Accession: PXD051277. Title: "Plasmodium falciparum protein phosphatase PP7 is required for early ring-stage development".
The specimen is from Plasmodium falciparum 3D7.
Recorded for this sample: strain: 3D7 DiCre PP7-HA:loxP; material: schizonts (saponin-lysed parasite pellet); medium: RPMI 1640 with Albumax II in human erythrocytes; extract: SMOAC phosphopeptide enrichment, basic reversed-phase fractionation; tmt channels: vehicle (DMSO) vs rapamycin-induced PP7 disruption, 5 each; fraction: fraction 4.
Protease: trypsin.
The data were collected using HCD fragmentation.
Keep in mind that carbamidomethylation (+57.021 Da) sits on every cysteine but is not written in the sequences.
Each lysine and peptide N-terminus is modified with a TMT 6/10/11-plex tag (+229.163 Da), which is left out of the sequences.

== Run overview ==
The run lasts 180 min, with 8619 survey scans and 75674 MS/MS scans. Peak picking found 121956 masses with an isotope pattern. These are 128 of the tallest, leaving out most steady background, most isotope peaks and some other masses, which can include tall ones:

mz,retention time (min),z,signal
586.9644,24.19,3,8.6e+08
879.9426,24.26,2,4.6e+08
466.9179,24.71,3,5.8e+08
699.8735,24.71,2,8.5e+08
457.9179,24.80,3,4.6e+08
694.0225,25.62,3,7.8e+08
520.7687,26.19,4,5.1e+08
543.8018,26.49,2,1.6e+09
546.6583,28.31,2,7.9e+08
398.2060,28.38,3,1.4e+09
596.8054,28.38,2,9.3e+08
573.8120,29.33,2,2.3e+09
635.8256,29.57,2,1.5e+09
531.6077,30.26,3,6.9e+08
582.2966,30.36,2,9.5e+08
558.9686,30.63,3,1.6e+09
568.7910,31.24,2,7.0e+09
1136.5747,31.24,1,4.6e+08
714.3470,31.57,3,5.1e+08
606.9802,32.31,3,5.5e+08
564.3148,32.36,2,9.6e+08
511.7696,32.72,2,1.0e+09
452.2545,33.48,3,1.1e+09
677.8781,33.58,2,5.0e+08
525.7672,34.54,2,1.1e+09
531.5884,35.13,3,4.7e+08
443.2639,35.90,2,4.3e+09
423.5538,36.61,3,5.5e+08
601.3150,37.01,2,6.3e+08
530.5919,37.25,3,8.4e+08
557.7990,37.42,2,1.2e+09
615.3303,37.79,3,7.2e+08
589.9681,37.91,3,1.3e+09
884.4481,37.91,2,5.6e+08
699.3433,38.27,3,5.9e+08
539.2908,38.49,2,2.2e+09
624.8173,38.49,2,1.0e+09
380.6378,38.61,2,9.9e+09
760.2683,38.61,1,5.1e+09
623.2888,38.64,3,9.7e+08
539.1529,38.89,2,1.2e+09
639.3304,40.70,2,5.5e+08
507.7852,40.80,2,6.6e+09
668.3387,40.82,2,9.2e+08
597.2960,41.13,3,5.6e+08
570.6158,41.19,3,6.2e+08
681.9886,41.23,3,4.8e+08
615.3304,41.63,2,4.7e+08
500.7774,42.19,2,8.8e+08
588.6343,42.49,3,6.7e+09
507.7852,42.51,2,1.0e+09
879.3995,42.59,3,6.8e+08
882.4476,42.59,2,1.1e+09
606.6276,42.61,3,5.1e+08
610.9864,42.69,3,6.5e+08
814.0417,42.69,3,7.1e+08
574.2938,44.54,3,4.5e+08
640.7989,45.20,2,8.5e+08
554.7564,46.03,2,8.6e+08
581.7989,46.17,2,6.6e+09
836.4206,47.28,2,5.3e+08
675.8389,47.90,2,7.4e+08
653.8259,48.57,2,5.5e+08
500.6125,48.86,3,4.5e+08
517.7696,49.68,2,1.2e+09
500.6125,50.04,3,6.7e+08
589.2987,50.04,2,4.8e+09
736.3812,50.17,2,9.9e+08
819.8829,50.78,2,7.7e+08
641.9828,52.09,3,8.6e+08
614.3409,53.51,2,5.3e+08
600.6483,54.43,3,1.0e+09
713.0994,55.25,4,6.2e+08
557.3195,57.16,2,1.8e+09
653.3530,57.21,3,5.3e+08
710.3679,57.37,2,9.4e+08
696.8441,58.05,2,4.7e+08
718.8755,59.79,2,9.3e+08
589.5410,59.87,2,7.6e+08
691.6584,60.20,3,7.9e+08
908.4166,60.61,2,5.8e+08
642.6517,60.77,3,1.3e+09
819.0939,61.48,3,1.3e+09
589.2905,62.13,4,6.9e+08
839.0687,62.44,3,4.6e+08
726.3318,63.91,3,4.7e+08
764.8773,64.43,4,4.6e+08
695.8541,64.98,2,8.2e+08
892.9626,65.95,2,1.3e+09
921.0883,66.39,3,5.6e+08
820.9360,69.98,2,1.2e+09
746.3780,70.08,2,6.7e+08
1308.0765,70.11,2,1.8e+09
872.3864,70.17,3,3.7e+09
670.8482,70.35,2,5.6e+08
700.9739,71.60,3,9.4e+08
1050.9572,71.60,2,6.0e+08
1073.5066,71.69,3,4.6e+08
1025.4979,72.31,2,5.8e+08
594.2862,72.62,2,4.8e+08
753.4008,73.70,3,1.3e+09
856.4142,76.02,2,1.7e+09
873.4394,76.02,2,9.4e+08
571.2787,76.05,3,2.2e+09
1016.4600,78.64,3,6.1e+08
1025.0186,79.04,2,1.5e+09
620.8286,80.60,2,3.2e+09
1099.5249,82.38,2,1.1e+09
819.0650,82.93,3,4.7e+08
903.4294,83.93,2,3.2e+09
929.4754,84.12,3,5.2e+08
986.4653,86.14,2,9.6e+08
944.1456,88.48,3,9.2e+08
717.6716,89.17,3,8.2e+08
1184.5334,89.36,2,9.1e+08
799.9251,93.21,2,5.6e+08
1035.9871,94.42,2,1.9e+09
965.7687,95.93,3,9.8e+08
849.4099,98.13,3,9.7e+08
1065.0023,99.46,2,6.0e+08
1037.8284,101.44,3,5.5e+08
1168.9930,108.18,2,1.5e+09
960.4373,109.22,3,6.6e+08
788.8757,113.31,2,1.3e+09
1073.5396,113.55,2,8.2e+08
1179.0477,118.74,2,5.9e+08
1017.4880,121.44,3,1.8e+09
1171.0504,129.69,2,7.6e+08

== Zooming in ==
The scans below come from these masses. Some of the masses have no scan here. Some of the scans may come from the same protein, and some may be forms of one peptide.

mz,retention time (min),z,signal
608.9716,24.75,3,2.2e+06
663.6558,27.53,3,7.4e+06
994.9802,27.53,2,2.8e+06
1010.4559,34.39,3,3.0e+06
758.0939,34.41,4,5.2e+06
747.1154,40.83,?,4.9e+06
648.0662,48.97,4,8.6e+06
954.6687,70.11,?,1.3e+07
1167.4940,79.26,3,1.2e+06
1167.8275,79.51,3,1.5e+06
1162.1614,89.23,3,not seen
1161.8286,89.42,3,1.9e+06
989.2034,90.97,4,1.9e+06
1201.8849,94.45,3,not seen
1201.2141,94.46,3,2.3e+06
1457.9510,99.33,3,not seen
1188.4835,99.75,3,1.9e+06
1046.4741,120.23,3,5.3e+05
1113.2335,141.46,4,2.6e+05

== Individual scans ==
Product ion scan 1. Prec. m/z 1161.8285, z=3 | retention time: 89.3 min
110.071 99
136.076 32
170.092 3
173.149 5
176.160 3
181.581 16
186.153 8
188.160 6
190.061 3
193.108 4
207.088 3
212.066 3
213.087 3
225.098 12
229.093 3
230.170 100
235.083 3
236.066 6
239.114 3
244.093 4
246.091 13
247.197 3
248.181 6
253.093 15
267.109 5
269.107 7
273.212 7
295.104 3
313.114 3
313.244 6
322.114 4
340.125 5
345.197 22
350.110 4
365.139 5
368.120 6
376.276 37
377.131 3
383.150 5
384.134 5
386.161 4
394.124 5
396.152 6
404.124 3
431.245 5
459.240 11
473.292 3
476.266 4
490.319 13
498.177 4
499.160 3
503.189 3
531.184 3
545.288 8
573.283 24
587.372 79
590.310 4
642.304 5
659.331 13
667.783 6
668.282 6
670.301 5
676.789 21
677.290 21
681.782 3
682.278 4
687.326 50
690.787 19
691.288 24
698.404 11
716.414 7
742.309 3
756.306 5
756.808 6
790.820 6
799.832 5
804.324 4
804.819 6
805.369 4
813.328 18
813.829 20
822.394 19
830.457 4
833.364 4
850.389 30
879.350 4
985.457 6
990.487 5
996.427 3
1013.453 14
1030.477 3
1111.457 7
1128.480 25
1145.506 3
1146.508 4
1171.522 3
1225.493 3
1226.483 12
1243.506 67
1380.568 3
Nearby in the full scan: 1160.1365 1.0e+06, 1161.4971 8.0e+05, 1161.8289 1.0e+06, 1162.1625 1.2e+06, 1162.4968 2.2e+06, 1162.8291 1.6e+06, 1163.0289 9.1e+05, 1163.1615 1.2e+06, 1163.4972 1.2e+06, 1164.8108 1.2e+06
Possible identities:
  DNNNYYDDHMNMILTS[Phospho]NECNEPNK | 0.55
  DNNNYYDDHMNMILT[Phospho]SNECNEPNK | 0.40
Fragment assignments (best match): 110.071: immonium H, 136.076: immonium Y, 225.098: DH-CO internal, 229.093: NN internal, 230.170: cleaved tag, 244.093: NE internal, 246.091: MN internal, 253.093: DH internal, 269.107: HM internal, 345.197: b1, 368.120: DDH internal, 376.276: y1, 377.131: MNM internal, 383.150: HMN internal, 384.134: DHM internal, 394.124: YDD internal, 404.124: NEC internal, 431.245: a2, 459.240: b2, 473.292: y2-NH3, 490.319: y2, 498.177: DHMN internal, 499.160: DDHM internal, 531.184: YDDH internal, 545.288: a3, 573.283: b3, 587.372: y3, 659.331: a4, 670.301: b4-NH3, 681.782: b9-H2O++, 682.278: b9-NH3++, 687.326: b4, 690.787: b9++, 691.288: b9++ 13C, 698.404: y4-H2O, 716.414: y4, 742.309: y10-H2O++, 756.306: b10++, 756.808: b10++ 13C, 804.324: b11-H2O++, 804.819: b11-NH3++, 813.328: b11++, 813.829: b11++ 13C, 822.394: a5, 830.457: y5, 833.364: b5-NH3, 850.389: b5, 985.457: a6, 990.487: y6, 996.427: b6-NH3, 1013.453: b6, 1111.457: b7-NH3, 1128.480: b7, 1225.493: b8-H2O, 1226.483: b8-NH3, 1243.506: b8, 1380.568: b9

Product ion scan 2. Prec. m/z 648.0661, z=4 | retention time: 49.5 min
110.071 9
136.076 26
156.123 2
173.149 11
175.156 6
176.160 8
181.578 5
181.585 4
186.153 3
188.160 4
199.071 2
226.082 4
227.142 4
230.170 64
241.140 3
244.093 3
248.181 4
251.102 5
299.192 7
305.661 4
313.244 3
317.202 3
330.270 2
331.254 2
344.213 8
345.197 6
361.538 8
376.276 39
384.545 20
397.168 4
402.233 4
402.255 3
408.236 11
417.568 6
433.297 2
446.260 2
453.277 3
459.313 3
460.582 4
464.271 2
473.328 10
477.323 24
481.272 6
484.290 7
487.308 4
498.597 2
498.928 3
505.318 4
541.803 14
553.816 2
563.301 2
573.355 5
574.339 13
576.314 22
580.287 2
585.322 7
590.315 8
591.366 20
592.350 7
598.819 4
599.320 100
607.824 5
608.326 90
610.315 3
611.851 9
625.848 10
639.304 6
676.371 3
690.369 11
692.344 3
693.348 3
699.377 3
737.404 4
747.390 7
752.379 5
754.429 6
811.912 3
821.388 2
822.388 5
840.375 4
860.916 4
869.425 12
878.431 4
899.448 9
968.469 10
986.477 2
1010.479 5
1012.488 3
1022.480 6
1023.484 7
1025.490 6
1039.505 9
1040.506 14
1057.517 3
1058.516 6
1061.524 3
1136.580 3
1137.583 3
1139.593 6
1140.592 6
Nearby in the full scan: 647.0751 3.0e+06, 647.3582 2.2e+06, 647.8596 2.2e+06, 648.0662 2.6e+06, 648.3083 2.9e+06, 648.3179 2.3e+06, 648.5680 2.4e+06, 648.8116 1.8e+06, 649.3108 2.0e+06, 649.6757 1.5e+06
Possible identities:
  NHEKDS[Phospho]VENEDYNTK | 0.99
Fragment assignments: 110.071: immonium H, 136.076: immonium Y, 230.170: cleaved tag, 241.140: b2++, 305.661: b3++, 344.213: b1, 361.538: b5+++, 376.276: y1, 453.277: a2, 459.313: y2-H2O, 477.323: y2, 481.272: b2, 484.290: b4++, 541.803: b5++, 573.355: y3-H2O, 574.339: y3-NH3, 576.314: b6-H3PO4++, 591.366: y3, 610.315: b3, 625.848: b7-H3PO4++, 690.369: b8-H3PO4++, 737.404: y4-NH3, 747.390: b9-H3PO4++, 754.429: y4, 811.912: b10-H3PO4++, 869.425: b11-H3PO4++

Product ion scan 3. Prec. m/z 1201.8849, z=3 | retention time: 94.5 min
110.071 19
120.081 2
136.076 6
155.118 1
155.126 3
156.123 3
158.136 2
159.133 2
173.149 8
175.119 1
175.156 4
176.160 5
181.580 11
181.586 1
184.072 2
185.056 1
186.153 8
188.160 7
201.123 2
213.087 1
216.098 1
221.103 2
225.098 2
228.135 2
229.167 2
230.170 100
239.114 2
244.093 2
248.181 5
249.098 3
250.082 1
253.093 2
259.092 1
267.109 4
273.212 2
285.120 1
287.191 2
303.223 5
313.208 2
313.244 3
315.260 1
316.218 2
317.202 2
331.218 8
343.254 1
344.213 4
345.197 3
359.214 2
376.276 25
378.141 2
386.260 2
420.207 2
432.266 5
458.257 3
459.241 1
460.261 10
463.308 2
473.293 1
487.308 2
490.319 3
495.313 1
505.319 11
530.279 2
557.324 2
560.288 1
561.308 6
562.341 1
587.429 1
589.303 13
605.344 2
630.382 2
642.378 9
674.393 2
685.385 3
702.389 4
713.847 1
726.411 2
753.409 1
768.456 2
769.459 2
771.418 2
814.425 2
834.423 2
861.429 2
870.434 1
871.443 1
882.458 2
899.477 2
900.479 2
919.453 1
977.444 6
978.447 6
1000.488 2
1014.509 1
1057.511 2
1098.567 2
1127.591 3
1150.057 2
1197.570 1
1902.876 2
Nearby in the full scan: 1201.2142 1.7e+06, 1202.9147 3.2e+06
Possible identities:
  TEEICDT[Phospho]TKS[Phospho]DNSFLDIDQEHEK isolated at M+2 | 0.25
  TEEICDTTKS[Phospho]DNS[Phospho]FLDIDQEHEK isolated at M+2 | 0.25
  TEEICDTT[Phospho]KS[Phospho]DNSFLDIDQEHEK isolated at M+2 | 0.15
  TEEICDT[Phospho]TKSDNS[Phospho]FLDIDQEHEK isolated at M+2 | 0.15
Fragment assignments (best match): 110.071: immonium H, 120.081: immonium F, 230.170: cleaved tag, 303.223: a1, 331.218: b1, 376.276: y1, 432.266: a2, 460.261: b2, 487.308: y2-H2O, 505.319: y2, 561.308: a3, 589.303: b3, 642.378: y3, 674.393: a4, 702.389: b4, 753.409: y4-H2O, 771.418: y4, 882.458: y5-NH3, 899.477: y5, 900.479: y5 13C, 977.444: b6, 978.447: b6 13C, 1014.509: y6, 1127.591: y7

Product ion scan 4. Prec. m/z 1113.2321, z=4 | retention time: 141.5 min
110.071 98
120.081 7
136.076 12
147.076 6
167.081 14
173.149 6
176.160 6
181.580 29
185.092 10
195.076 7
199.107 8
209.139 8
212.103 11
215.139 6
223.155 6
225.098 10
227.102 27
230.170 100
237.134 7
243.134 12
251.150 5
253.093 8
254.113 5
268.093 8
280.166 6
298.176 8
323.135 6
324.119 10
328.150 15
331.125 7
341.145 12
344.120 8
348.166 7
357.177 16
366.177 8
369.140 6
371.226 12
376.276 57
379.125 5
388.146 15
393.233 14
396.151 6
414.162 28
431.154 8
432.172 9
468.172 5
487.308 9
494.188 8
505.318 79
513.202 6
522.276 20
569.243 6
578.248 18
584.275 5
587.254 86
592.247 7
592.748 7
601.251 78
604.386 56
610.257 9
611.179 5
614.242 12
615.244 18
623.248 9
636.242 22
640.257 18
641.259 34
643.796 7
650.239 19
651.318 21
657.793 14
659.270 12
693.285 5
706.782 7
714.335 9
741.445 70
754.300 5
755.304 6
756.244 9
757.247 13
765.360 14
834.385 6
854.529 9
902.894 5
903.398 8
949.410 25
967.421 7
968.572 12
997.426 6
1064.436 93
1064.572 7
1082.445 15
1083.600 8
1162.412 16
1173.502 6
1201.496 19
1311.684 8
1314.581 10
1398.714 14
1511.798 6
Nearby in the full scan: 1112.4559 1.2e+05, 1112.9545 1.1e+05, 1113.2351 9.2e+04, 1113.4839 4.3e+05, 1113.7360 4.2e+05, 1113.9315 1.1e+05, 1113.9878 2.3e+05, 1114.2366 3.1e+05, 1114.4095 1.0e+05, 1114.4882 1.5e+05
Possible identities:
  YEENS[Phospho]DDHIIFDDLS[Phospho]EYS[Phospho]PSIISNNDNIHVEK | 0.35
  YEENS[Phospho]DDHIIFDDLSEYS[Phospho]PS[Phospho]IISNNDNIHVEK | 0.25
  YEENS[Phospho]DDHIIFDDLSEY[Phospho]S[Phospho]PSIISNNDNIHVEK | 0.15
  YEENS[Phospho]DDHIIFDDLS[Phospho]EYSPS[Phospho]IISNNDNIHVEK | 0.10
Fragment assignments (best match): 110.071: immonium H, 120.081: immonium F, 136.076: immonium Y, 167.081: PS-H2O internal, 185.092: PS internal, 209.139: HV-CO internal, 223.155: HI-CO internal, 225.098: DH-CO internal, 230.170: cleaved tag, 237.134: HV internal, 251.150: HI internal, 253.093: DH internal, 280.166: PSI-H2O internal, 298.176: PSI internal, 344.120: NND internal, 366.177: DHI internal, 371.226: y4++, 376.276: y1, 393.233: b1, 431.154: SNND internal, 487.308: y2-H2O, 505.318: y2, 522.276: b2, 601.251: b8-H3PO4++, 604.386: y3, 650.239: b8++, 651.318: b3, 657.793: b9-H3PO4++, 706.782: b9++, 714.335: b10-H3PO4++, 741.445: y4, 765.360: b4, 834.385: b5-H3PO4, 854.529: y5, 902.894: b13-H3PO4++, 903.398: b13-H3PO4++ 13C, 949.410: b6-H3PO4, 968.572: y6, 1064.436: b7-H3PO4, 1083.600: y7, 1162.412: b7, 1201.496: b8-H3PO4, 1311.684: y9, 1314.581: b9-H3PO4, 1398.714: y10, 1511.798: y11

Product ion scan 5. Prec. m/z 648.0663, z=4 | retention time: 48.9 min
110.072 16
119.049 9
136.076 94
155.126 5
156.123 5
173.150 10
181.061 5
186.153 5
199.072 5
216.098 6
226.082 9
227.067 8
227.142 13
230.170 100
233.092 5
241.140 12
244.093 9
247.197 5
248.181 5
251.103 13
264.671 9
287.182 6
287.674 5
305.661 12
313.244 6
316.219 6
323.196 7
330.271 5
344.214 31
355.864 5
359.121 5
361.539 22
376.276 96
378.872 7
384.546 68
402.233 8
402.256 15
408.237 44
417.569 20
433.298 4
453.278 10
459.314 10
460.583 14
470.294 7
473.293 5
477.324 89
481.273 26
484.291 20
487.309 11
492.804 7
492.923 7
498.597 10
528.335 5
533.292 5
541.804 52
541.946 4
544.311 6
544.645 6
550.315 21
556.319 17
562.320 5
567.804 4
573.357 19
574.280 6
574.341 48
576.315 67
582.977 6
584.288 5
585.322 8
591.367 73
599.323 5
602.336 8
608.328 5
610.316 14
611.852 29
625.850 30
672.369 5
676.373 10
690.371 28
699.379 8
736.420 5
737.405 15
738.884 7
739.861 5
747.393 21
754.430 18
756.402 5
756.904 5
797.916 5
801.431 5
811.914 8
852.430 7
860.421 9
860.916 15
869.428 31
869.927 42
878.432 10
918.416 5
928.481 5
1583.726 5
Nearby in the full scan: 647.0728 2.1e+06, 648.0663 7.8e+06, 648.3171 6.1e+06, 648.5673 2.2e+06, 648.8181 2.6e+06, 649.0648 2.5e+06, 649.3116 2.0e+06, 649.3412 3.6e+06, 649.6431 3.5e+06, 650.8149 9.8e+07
Same precursor as scan 2. The peaks in common include that scan's b3++, b4++, b5++, b5+++, y1, y2, y3 and y4.
Possible identities:
  NHEKDS[Phospho]VENEDYNTK | 0.99
Fragment assignments: 110.072: immonium H, 136.076: immonium Y, 216.098: NT internal, 226.082: EN-H2O internal, 230.170: cleaved tag, 241.140: b2++, 244.093: EN internal, 287.182: y3-H2O++, 287.674: y3-NH3++, 305.661: b3++, 316.219: a1, 323.196: b4+++, 344.214: b1, 359.121: NED internal, 361.539: b5+++, 376.276: y1, 453.278: a2, 459.314: y2-H2O, 473.293: KD internal, 477.324: y2, 481.273: b2, 484.291: b4++, 487.309: EK internal, 533.292: b5-NH3++, 541.804: b5++, 573.357: y3-H2O, 574.341: y3-NH3, 576.315: b6-H3PO4++, 591.367: y3, 602.336: EKD internal, 610.316: b3, 625.850: b7-H3PO4++, 690.371: b8-H3PO4++, 736.420: y4-H2O, 737.405: y4-NH3, 747.393: b9-H3PO4++, 754.430: y4, 811.914: b10-H3PO4++, 852.430: y5-NH3, 869.428: b11-H3PO4++, 869.927: b11-H3PO4++ 13C, 918.416: b11++

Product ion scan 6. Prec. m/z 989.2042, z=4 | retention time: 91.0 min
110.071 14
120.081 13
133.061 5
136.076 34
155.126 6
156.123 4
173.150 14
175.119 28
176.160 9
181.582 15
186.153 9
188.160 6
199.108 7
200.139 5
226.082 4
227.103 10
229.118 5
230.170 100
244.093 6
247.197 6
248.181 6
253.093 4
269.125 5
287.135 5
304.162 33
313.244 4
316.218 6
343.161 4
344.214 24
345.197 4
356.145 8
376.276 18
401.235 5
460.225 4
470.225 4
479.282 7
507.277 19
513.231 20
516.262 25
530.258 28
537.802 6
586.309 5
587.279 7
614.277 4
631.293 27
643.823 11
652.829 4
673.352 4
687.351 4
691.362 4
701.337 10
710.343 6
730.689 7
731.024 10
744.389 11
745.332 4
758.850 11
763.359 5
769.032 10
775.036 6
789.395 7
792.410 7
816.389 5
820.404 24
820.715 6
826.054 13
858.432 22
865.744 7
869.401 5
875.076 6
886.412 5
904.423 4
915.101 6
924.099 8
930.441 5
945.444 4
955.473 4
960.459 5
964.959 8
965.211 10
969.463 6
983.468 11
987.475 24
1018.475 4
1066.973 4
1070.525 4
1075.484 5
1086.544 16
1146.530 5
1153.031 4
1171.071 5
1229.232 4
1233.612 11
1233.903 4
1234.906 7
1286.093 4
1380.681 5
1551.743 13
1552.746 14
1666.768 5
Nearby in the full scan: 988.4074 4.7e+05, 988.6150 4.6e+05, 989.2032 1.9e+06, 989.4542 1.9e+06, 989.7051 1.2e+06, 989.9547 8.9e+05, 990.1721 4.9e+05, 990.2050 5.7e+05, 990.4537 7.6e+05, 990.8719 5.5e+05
Possible identities:
  NGDDNKS[Phospho]DDDNKSDDGNFFVENITPEER | 0.98
Fragment assignments: 120.081: immonium F, 175.119: y1, 230.170: cleaved tag, 287.135: y2-NH3, 304.162: y2, 316.218: a1, 343.161: VEN internal, 344.214: b1, 356.145: PEE internal, 401.235: b2, 513.231: y4-NH3, 516.262: b3, 530.258: y4, 586.309: b7-H3PO4++, 614.277: y5-NH3, 631.293: b4, 643.823: b8-H3PO4++, 701.337: b9-H3PO4++, 744.389: y6, 745.332: b5, 758.850: b10-H3PO4++, 858.432: y7, 969.463: y8-H2O, 987.475: y8, 1086.544: y9, 1233.612: y10, 1380.681: y11, 1551.743: y13, 1552.746: y13 13C, 1666.768: y14

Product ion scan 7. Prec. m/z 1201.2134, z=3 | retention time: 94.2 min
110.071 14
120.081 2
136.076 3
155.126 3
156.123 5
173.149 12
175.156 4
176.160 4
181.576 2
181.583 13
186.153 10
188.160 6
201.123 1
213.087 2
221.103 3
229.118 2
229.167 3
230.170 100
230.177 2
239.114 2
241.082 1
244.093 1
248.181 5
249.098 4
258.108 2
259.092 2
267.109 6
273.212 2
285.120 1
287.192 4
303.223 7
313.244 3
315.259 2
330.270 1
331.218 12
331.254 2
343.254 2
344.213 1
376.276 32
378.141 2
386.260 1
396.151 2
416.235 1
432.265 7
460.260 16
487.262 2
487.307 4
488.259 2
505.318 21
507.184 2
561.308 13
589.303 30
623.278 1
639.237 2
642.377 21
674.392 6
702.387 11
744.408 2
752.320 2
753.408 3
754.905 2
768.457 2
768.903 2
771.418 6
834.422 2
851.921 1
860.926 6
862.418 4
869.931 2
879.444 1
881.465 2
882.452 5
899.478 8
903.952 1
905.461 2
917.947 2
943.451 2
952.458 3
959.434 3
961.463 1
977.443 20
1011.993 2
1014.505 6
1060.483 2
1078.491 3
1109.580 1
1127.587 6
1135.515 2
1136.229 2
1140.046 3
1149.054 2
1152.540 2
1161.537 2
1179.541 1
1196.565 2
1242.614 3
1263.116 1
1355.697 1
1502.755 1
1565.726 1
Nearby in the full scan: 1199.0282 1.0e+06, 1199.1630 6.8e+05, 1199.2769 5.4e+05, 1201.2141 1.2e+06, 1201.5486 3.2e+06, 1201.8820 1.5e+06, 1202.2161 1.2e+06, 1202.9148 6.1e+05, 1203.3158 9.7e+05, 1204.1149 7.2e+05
Possible identities:
  TEEICDTTKS[Phospho]DNS[Phospho]FLDIDQEHEK | 0.98
Fragment assignments: 110.071: immonium H, 120.081: immonium F, 201.123: LD-CO internal, 229.118: LD internal, 230.170: cleaved tag, 239.114: EH-CO internal, 241.082: EE-H2O internal, 244.093: DQ internal, 249.098: EH-H2O internal, 258.108: QE internal, 259.092: EE internal, 267.109: EH internal, 303.223: a1, 331.218: b1, 376.276: y1, 378.141: EHE-H2O internal, 396.151: EHE internal, 432.265: a2, 460.260: b2, 487.307: y2-H2O, 505.318: y2, 561.308: a3, 589.303: b3, 642.377: y3, 674.392: a4, 702.387: b4, 753.408: y4-H2O, 768.903: b9++, 771.418: y4, 834.422: a5, 860.926: b11-H3PO4++, 862.418: b5, 881.465: y5-H2O, 882.452: y5-NH3, 899.478: y5, 917.947: b12-H3PO4++, 959.434: b6-H2O, 977.443: b6, 1014.505: y6, 1060.483: b7-H2O, 1078.491: b7, 1109.580: y7-H2O, 1127.587: y7, 1161.537: b8-H2O, 1179.541: b8, 1242.614: y8, 1355.697: y9, 1502.755: y10

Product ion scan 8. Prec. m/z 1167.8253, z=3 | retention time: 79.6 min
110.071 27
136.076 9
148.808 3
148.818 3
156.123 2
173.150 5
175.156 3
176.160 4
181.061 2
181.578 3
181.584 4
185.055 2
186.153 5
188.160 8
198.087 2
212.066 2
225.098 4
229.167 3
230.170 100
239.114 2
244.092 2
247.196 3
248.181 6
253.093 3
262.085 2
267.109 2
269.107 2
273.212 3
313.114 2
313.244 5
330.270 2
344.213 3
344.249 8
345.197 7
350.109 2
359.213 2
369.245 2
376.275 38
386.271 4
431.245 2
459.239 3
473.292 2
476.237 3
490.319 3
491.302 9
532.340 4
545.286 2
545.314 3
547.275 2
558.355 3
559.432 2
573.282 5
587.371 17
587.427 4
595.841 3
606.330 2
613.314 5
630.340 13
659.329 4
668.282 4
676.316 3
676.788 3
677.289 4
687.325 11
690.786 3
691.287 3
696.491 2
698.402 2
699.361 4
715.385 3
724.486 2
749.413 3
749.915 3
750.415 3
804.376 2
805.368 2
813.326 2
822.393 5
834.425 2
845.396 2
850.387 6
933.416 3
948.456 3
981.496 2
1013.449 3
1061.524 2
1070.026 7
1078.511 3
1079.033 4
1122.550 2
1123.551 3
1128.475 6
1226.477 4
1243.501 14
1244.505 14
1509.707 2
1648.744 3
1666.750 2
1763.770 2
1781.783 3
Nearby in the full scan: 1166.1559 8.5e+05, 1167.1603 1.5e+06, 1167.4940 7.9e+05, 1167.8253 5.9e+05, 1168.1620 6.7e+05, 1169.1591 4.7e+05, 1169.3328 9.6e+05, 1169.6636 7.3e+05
Possible identities:
  DNNNYYDDHMNM[Oxidation]ILTS[Phospho]NECNEPNK isolated at M+2 | 0.40
  DNNNYYDDHMNM[Oxidation]ILT[Phospho]SNECNEPNK isolated at M+2 | 0.25
  DNNNYYDDHMNM[Oxidation]ILT[Phospho]SNECN[Deamidated]EPNK isolated at M+1 | 0.15
  DNNNYYDDHMNM[Oxidation]ILT[Phospho]SN[Deamidated]ECNEPNK isolated at M+1 | 0.10
Fragment assignments (best match): 110.071: immonium H, 136.076: immonium Y, 230.170: cleaved tag, 345.197: b1, 376.275: y1, 431.245: a2, 459.239: b2, 473.292: y2-NH3, 490.319: y2, 545.286: a3, 573.282: b3, 587.371: y3, 659.329: a4, 687.325: b4, 690.786: b9++, 691.287: b9++ 13C, 698.402: y4-H2O, 813.326: b11++, 822.393: a5, 850.387: b5, 1013.449: b6, 1128.475: b7, 1226.477: b8-NH3, 1243.501: b8, 1244.505: b8 13C

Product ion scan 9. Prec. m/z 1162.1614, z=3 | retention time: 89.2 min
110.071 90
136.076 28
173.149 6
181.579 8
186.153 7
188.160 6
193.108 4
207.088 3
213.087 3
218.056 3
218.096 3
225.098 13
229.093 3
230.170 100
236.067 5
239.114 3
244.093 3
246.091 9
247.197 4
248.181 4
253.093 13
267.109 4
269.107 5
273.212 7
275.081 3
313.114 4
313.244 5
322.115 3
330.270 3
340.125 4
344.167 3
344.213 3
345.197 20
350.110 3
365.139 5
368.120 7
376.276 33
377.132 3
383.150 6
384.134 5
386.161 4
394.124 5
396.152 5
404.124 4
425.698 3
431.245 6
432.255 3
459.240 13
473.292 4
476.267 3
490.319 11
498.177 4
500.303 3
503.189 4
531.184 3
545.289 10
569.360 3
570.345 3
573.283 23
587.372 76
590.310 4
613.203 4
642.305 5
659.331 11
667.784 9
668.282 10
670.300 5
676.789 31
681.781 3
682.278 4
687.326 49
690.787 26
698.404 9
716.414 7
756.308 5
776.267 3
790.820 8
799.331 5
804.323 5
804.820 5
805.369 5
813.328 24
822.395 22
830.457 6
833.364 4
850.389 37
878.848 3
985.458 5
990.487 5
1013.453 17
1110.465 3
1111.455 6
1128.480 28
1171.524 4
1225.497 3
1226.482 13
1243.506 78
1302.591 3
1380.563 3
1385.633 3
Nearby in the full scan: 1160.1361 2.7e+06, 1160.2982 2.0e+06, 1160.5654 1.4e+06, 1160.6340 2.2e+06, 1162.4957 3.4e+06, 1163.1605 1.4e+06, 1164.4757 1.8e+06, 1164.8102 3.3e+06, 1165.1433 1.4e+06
Possible identities:
  DNNNYYDDHMNMILTS[Phospho]NECNEPNK isolated at M+1 | 0.70
  DNNNYYDDHMNMILT[Phospho]SNECNEPNK isolated at M+1 | 0.25
Fragment assignments (best match): 110.071: immonium H, 136.076: immonium Y, 218.096: MN-CO internal, 225.098: DH-CO internal, 229.093: NN internal, 230.170: cleaved tag, 244.093: NE internal, 246.091: MN internal, 253.093: DH internal, 269.107: HM internal, 275.081: CN internal, 345.197: b1, 368.120: DDH internal, 376.276: y1, 377.132: MNM internal, 383.150: HMN internal, 384.134: DHM internal, 394.124: YDD internal, 404.124: NEC internal, 431.245: a2, 459.240: b2, 473.292: y2-NH3, 490.319: y2, 498.177: DHMN internal, 531.184: YDDH internal, 545.289: a3, 569.360: y3-H2O, 570.345: y3-NH3, 573.283: b3, 587.372: y3, 659.331: a4, 670.300: b4-NH3, 681.781: b9-H2O++, 682.278: b9-NH3++, 687.326: b4, 690.787: b9++, 698.404: y4-H2O, 716.414: y4, 756.308: b10++, 804.323: b11-H2O++, 804.820: b11-NH3++, 813.328: b11++, 822.395: a5, 830.457: y5, 833.364: b5-NH3, 850.389: b5, 878.848: b12++, 985.458: a6, 990.487: y6, 1013.453: b6, 1110.465: b7-H2O, 1111.455: b7-NH3, 1128.480: b7, 1225.497: b8-H2O, 1226.482: b8-NH3, 1243.506: b8, 1302.591: y9-H3PO4, 1380.563: b9

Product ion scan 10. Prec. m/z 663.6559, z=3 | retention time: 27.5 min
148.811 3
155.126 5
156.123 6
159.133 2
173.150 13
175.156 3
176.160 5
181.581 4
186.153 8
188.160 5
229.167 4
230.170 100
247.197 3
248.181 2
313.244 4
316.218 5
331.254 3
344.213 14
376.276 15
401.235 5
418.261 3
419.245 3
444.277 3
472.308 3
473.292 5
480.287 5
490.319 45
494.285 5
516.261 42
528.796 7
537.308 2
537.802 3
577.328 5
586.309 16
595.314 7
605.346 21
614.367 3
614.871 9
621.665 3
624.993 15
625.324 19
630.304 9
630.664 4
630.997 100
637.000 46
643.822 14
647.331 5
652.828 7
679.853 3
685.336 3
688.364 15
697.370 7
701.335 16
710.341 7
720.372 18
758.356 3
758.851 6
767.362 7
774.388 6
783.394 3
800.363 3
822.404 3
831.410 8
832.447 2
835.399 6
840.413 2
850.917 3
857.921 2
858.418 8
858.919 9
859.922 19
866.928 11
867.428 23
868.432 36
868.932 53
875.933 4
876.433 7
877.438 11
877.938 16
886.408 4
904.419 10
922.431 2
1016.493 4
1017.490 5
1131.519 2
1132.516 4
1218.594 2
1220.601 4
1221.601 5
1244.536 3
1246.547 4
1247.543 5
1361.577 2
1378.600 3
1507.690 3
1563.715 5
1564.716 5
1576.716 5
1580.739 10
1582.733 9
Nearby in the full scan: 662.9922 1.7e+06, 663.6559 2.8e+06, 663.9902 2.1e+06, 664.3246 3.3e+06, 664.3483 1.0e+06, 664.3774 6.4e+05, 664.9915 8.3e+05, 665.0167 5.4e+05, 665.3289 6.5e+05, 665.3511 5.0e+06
Possible identities:
  NGDNKS[Phospho]DDDNK | 0.99
Fragment assignments: 230.170: cleaved tag, 316.218: a1, 344.213: b1, 376.276: y1, 401.235: b2, 472.308: y2-H2O, 473.292: y2-NH3, 490.319: y2, 494.285: b5++, 516.261: b3, 528.796: b6-H3PO4++, 586.309: b7-H3PO4++, 605.346: y3, 630.304: b4, 630.997: p-H3PO4+++, 643.822: b8-H3PO4++, 688.364: y8-H3PO4++, 701.335: b9-H3PO4++, 720.372: y4, 758.356: b10-H3PO4++, 774.388: y10-H3PO4++, 835.399: y5, 904.419: y6-H3PO4

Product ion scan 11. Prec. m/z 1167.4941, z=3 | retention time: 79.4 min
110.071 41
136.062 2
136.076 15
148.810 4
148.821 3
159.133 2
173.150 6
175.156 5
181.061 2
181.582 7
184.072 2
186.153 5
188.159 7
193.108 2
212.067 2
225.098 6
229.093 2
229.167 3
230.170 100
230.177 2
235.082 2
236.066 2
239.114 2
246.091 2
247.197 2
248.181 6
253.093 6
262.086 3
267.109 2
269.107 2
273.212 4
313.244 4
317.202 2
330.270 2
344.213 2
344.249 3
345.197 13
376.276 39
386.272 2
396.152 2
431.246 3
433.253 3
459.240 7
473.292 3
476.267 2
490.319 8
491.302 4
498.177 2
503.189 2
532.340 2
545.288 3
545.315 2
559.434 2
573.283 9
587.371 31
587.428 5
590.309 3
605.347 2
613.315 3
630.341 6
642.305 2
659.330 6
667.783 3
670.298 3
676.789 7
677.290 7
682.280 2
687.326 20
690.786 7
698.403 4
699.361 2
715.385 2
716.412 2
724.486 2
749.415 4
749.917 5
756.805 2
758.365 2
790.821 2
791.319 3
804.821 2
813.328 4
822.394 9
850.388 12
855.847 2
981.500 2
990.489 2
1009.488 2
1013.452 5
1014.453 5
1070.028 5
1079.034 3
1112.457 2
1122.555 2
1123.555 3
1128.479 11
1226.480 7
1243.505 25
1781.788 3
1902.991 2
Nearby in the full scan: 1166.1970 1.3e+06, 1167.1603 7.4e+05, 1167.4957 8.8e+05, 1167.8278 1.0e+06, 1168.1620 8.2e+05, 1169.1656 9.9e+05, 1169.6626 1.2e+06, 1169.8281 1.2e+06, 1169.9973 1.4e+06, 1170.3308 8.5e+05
Possible identities:
  DNNNYYDDHMNM[Oxidation]ILTS[Phospho]NECNEPNK isolated at M+1 | 0.55
  DNNNYYDDHMNM[Oxidation]ILT[Phospho]SNECNEPNK isolated at M+1 | 0.40
Fragment assignments (best match): 110.071: immonium H, 136.076: immonium Y, 225.098: DH-CO internal, 229.093: NN internal, 230.170: cleaved tag, 246.091: MN internal, 253.093: DH internal, 262.086: NM[Oxidation] internal, 269.107: HM internal, 317.202: a1, 345.197: b1, 376.276: y1, 431.246: a2, 459.240: b2, 473.292: y2-NH3, 490.319: y2, 498.177: DHMN internal, 545.288: a3, 573.283: b3, 587.371: y3, 659.330: a4, 670.298: b4-NH3, 687.326: b4, 690.786: b9++, 698.403: y4-H2O, 716.412: y4, 804.821: b11-NH3++, 813.328: b11++, 822.394: a5, 850.388: b5, 990.489: y6, 1013.452: b6, 1014.453: b6 13C, 1128.479: b7, 1226.480: b8-NH3, 1243.505: b8

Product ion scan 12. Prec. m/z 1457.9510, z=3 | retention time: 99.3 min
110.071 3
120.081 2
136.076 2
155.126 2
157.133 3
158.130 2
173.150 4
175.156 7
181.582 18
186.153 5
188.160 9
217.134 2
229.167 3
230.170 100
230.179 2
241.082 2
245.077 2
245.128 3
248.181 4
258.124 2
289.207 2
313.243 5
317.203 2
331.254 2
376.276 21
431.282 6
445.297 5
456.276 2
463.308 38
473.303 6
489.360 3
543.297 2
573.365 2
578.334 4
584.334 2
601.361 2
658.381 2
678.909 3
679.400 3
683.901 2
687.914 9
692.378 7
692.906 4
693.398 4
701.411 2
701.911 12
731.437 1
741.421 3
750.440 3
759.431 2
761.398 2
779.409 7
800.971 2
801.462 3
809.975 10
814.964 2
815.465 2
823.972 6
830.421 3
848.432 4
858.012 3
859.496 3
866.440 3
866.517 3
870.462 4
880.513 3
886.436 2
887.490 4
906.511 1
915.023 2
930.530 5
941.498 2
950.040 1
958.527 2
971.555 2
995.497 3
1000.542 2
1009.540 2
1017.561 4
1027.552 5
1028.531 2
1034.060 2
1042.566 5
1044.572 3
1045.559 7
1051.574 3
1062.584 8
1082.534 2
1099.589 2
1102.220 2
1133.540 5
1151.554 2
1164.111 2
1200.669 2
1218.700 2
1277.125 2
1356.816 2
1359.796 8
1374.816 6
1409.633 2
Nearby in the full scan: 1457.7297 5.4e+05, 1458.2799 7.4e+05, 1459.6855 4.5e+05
Possible identities: unknown

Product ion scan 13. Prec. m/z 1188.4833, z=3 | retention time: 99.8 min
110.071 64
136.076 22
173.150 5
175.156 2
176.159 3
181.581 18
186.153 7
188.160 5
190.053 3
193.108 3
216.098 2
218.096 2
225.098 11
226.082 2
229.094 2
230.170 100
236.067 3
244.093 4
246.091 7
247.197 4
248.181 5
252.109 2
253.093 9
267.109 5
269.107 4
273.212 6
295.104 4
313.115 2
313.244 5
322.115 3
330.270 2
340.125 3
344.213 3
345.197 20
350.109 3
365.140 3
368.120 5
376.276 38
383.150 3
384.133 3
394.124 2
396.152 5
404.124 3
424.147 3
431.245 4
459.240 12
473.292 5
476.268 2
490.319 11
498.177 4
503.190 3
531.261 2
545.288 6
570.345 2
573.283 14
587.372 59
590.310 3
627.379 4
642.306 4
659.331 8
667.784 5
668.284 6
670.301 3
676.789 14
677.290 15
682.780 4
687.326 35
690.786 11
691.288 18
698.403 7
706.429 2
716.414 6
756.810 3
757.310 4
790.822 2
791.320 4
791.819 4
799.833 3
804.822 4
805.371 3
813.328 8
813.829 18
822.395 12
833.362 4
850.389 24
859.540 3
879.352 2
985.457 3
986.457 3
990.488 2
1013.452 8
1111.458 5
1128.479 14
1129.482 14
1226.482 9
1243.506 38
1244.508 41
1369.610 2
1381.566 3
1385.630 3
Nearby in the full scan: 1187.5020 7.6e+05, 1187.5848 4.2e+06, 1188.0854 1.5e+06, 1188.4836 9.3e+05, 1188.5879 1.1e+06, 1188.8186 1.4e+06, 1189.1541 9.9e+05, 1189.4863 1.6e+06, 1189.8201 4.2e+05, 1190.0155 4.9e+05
Possible identities:
  DNNNYYDDHMNMILT[Phospho]S[Phospho]NECNEPNK | 0.99
Fragment assignments: 110.071: immonium H, 136.076: immonium Y, 216.098: NE-CO internal, 218.096: MN-CO internal, 225.098: DH-CO internal, 226.082: NE-H2O internal, 229.094: NN internal, 230.170: cleaved tag, 244.093: NE internal, 246.091: MN internal, 253.093: DH internal, 267.109: LT[Phospho]-CO internal, 269.107: HM internal, 295.104: LT[Phospho] internal, 345.197: b1, 368.120: DDH internal, 376.276: y1, 383.150: HMN internal, 384.133: DHM internal, 394.124: YDD internal, 404.124: NEC internal, 431.245: a2, 459.240: b2, 473.292: y2-NH3, 490.319: y2, 498.177: DHMN internal, 545.288: a3, 570.345: y3-NH3, 573.283: b3, 587.372: y3, 659.331: a4, 670.301: b4-NH3, 687.326: b4, 690.786: b9++, 698.403: y4-H2O, 716.414: y4, 804.822: b11-NH3++, 813.328: b11++, 822.395: a5, 833.362: b5-NH3, 850.389: b5, 985.457: a6, 986.457: a6 13C, 990.488: y6, 1013.452: b6, 1111.458: b7-NH3, 1128.479: b7, 1129.482: b7 13C, 1226.482: b8-NH3, 1243.506: b8, 1244.508: b8 13C

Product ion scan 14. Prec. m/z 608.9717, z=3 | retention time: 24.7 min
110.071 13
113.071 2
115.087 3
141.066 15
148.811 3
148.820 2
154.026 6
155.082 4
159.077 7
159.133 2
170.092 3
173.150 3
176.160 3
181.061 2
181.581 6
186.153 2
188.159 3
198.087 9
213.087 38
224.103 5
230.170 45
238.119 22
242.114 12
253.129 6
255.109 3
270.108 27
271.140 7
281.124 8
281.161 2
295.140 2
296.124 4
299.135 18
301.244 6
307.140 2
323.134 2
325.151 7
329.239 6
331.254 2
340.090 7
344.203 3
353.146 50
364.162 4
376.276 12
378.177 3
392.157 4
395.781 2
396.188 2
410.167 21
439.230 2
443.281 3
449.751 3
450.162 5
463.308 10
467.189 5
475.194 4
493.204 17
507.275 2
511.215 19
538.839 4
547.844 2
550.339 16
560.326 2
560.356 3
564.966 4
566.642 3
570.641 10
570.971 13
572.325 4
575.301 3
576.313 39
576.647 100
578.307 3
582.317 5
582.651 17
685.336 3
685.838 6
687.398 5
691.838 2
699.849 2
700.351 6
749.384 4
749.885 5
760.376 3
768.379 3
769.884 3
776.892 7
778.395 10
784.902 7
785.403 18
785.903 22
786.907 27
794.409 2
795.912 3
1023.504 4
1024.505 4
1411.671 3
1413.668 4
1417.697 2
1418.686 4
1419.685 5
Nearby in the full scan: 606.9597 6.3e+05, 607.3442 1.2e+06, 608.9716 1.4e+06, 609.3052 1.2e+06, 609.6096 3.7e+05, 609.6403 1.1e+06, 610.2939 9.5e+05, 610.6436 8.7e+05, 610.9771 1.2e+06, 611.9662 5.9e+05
Possible identities:
  VNES[Phospho]RENHSSK | 0.90
Fragment assignments: 110.071: immonium H, 230.170: cleaved tag, 301.244: a1, 329.239: b1, 344.203: y4++, 376.276: y1, 443.281: b2, 463.308: y2, 550.339: y3, 572.325: b3, 576.313: p-H3PO4+++, 578.307: y8-H3PO4++, 687.398: y4, 699.849: y10-H3PO4++

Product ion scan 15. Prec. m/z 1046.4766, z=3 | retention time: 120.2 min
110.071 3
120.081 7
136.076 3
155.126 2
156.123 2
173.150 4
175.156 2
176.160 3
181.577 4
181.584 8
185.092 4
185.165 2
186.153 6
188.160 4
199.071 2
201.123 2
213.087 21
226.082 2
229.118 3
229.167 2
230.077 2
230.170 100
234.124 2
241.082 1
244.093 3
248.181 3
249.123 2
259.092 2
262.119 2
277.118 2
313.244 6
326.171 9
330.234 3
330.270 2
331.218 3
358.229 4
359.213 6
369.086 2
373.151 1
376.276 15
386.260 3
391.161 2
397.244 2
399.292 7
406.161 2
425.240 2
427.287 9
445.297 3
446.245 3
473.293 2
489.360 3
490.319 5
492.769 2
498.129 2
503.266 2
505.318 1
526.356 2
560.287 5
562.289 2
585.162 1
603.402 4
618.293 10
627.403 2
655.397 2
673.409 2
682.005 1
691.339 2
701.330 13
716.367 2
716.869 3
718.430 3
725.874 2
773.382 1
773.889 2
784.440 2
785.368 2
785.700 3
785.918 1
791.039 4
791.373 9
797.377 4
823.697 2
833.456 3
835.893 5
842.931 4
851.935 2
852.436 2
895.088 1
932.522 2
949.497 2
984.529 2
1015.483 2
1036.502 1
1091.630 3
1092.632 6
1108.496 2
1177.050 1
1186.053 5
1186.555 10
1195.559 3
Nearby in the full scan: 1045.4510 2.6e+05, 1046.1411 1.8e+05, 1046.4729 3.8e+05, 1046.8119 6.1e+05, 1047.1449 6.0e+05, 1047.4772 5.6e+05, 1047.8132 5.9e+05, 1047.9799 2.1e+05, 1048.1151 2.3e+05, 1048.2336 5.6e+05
Possible identities:
  QSDSKNS[Phospho]FDNY[Phospho]WDVDDINK | 0.40
  QSDS[Phospho]KNS[Phospho]FDNYWDVDDINK | 0.30
  QSDS[Phospho]KNSFDNY[Phospho]WDVDDINK | 0.20
Fragment assignments (best match): 120.081: immonium F, 136.076: immonium Y, 230.170: cleaved tag, 330.234: a1, 358.229: b1, 376.276: y1, 473.293: y2-NH3, 490.319: y2, 560.287: b3, 603.402: y3, 718.430: y4, 833.456: y5, 932.522: y6

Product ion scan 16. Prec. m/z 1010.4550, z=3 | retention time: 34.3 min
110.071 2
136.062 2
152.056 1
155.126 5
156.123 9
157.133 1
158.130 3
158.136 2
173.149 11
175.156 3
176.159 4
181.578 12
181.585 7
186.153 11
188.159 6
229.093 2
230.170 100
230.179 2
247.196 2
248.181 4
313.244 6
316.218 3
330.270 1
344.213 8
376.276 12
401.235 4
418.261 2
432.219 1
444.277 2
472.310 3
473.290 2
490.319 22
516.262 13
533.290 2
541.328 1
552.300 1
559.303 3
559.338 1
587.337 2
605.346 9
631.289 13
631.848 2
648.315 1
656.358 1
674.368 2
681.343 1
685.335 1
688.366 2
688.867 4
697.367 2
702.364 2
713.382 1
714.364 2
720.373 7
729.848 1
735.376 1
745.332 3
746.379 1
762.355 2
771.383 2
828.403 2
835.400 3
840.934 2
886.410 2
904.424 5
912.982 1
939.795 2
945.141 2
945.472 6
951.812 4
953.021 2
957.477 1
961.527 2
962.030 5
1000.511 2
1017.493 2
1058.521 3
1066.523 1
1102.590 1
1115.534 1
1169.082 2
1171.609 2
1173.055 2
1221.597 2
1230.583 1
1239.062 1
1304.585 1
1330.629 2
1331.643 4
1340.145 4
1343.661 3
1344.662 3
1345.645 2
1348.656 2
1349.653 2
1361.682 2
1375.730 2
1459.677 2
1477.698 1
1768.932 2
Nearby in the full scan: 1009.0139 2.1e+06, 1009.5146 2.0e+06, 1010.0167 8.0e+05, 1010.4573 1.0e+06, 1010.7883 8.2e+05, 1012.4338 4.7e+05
Possible identities:
  NGDDNKS[Phospho]GDDNKS[Phospho]DDDNK | 0.99
Fragment assignments: 230.170: cleaved tag, 316.218: a1, 344.213: b1, 376.276: y1, 401.235: b2, 472.310: y2-H2O, 473.290: y2-NH3, 490.319: y2, 516.262: b3, 587.337: y3-H2O, 605.346: y3, 631.289: b4, 688.366: y8-H3PO4++, 702.364: y4-H2O, 720.373: y4, 729.848: b10-H3PO4++, 745.332: b5, 835.400: y5, 904.424: y6-H3PO4, 1102.590: b6, 1171.609: b7-H3PO4, 1343.661: b9-H3PO4, 1344.662: b9-H3PO4 13C, 1375.730: y8-H3PO4

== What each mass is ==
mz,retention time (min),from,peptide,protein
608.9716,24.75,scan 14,VNES[Phospho]RENHSSK,Uncharacterized protein (Q8I425)
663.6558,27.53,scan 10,NGDNKS[Phospho]DDDNK,Uncharacterized protein (Q8I425)
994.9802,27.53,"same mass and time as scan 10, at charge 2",NGDNKS[Phospho]DDDNK,Uncharacterized protein (Q8I425)
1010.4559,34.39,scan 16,NGDDNKS[Phospho]GDDNKS[Phospho]DDDNK,Uncharacterized protein (Q8I425)
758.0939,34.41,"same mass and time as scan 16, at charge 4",NGDDNKS[Phospho]GDDNKS[Phospho]DDDNK,Uncharacterized protein (Q8I425)
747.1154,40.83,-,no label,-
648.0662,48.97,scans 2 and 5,NHEKDS[Phospho]VENEDYNTK,Uncharacterized protein (Q8I425)
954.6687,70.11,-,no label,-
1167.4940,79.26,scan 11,DNNNYYDDHMNM[Oxidation]ILTS[Phospho]NECNEPNK isolated at M+1 (site uncertain),Uncharacterized protein (Q8I425)
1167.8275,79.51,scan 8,DNNNYYDDHMNM[Oxidation]ILTS[Phospho]NECNEPNK isolated at M+2 (modification uncertain),Uncharacterized protein (Q8I425)
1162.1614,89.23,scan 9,DNNNYYDDHMNMILTS[Phospho]NECNEPNK isolated at M+1 (site uncertain),Uncharacterized protein (Q8I425)
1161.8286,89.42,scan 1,DNNNYYDDHMNMILTS[Phospho]NECNEPNK (site uncertain),Uncharacterized protein (Q8I425)
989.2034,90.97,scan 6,NGDDNKS[Phospho]DDDNKSDDGNFFVENITPEER,Uncharacterized protein (Q8I425)
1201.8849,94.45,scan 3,TEEICDT[Phospho]TKS[Phospho]DNSFLDIDQEHEK isolated at M+2 (only a guess),"Uncharacterized protein (Q8I425), if the peptide is right"
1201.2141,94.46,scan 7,TEEICDTTKS[Phospho]DNS[Phospho]FLDIDQEHEK,Uncharacterized protein (Q8I425)
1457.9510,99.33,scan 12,no label,-
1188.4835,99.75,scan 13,DNNNYYDDHMNMILT[Phospho]S[Phospho]NECNEPNK,Uncharacterized protein (Q8I425)
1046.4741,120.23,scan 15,QSDSKNS[Phospho]FDNY[Phospho]WDVDDINK (site uncertain),Uncharacterized protein (Q8I425)
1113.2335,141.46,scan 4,YEENS[Phospho]DDHIIFDDLS[Phospho]EYS[Phospho]PSIISNNDNIHVEK (site uncertain),Uncharacterized protein (Q8I425)

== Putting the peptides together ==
- Scans 1, 2, 4, 5, 6, 7, 8, 9, 10, 11, 13, 14, 15 and 16: 9 peptides of Uncharacterized protein (PF3D7_0507800, Q8I425). These scans cover residues 26-57, 167-189, 203-213, 390-404, 576-599, 802-820, 1011-1021, 1046-1063 and 1070-1097 of its 1527 residues. Scan 3 may belong here too.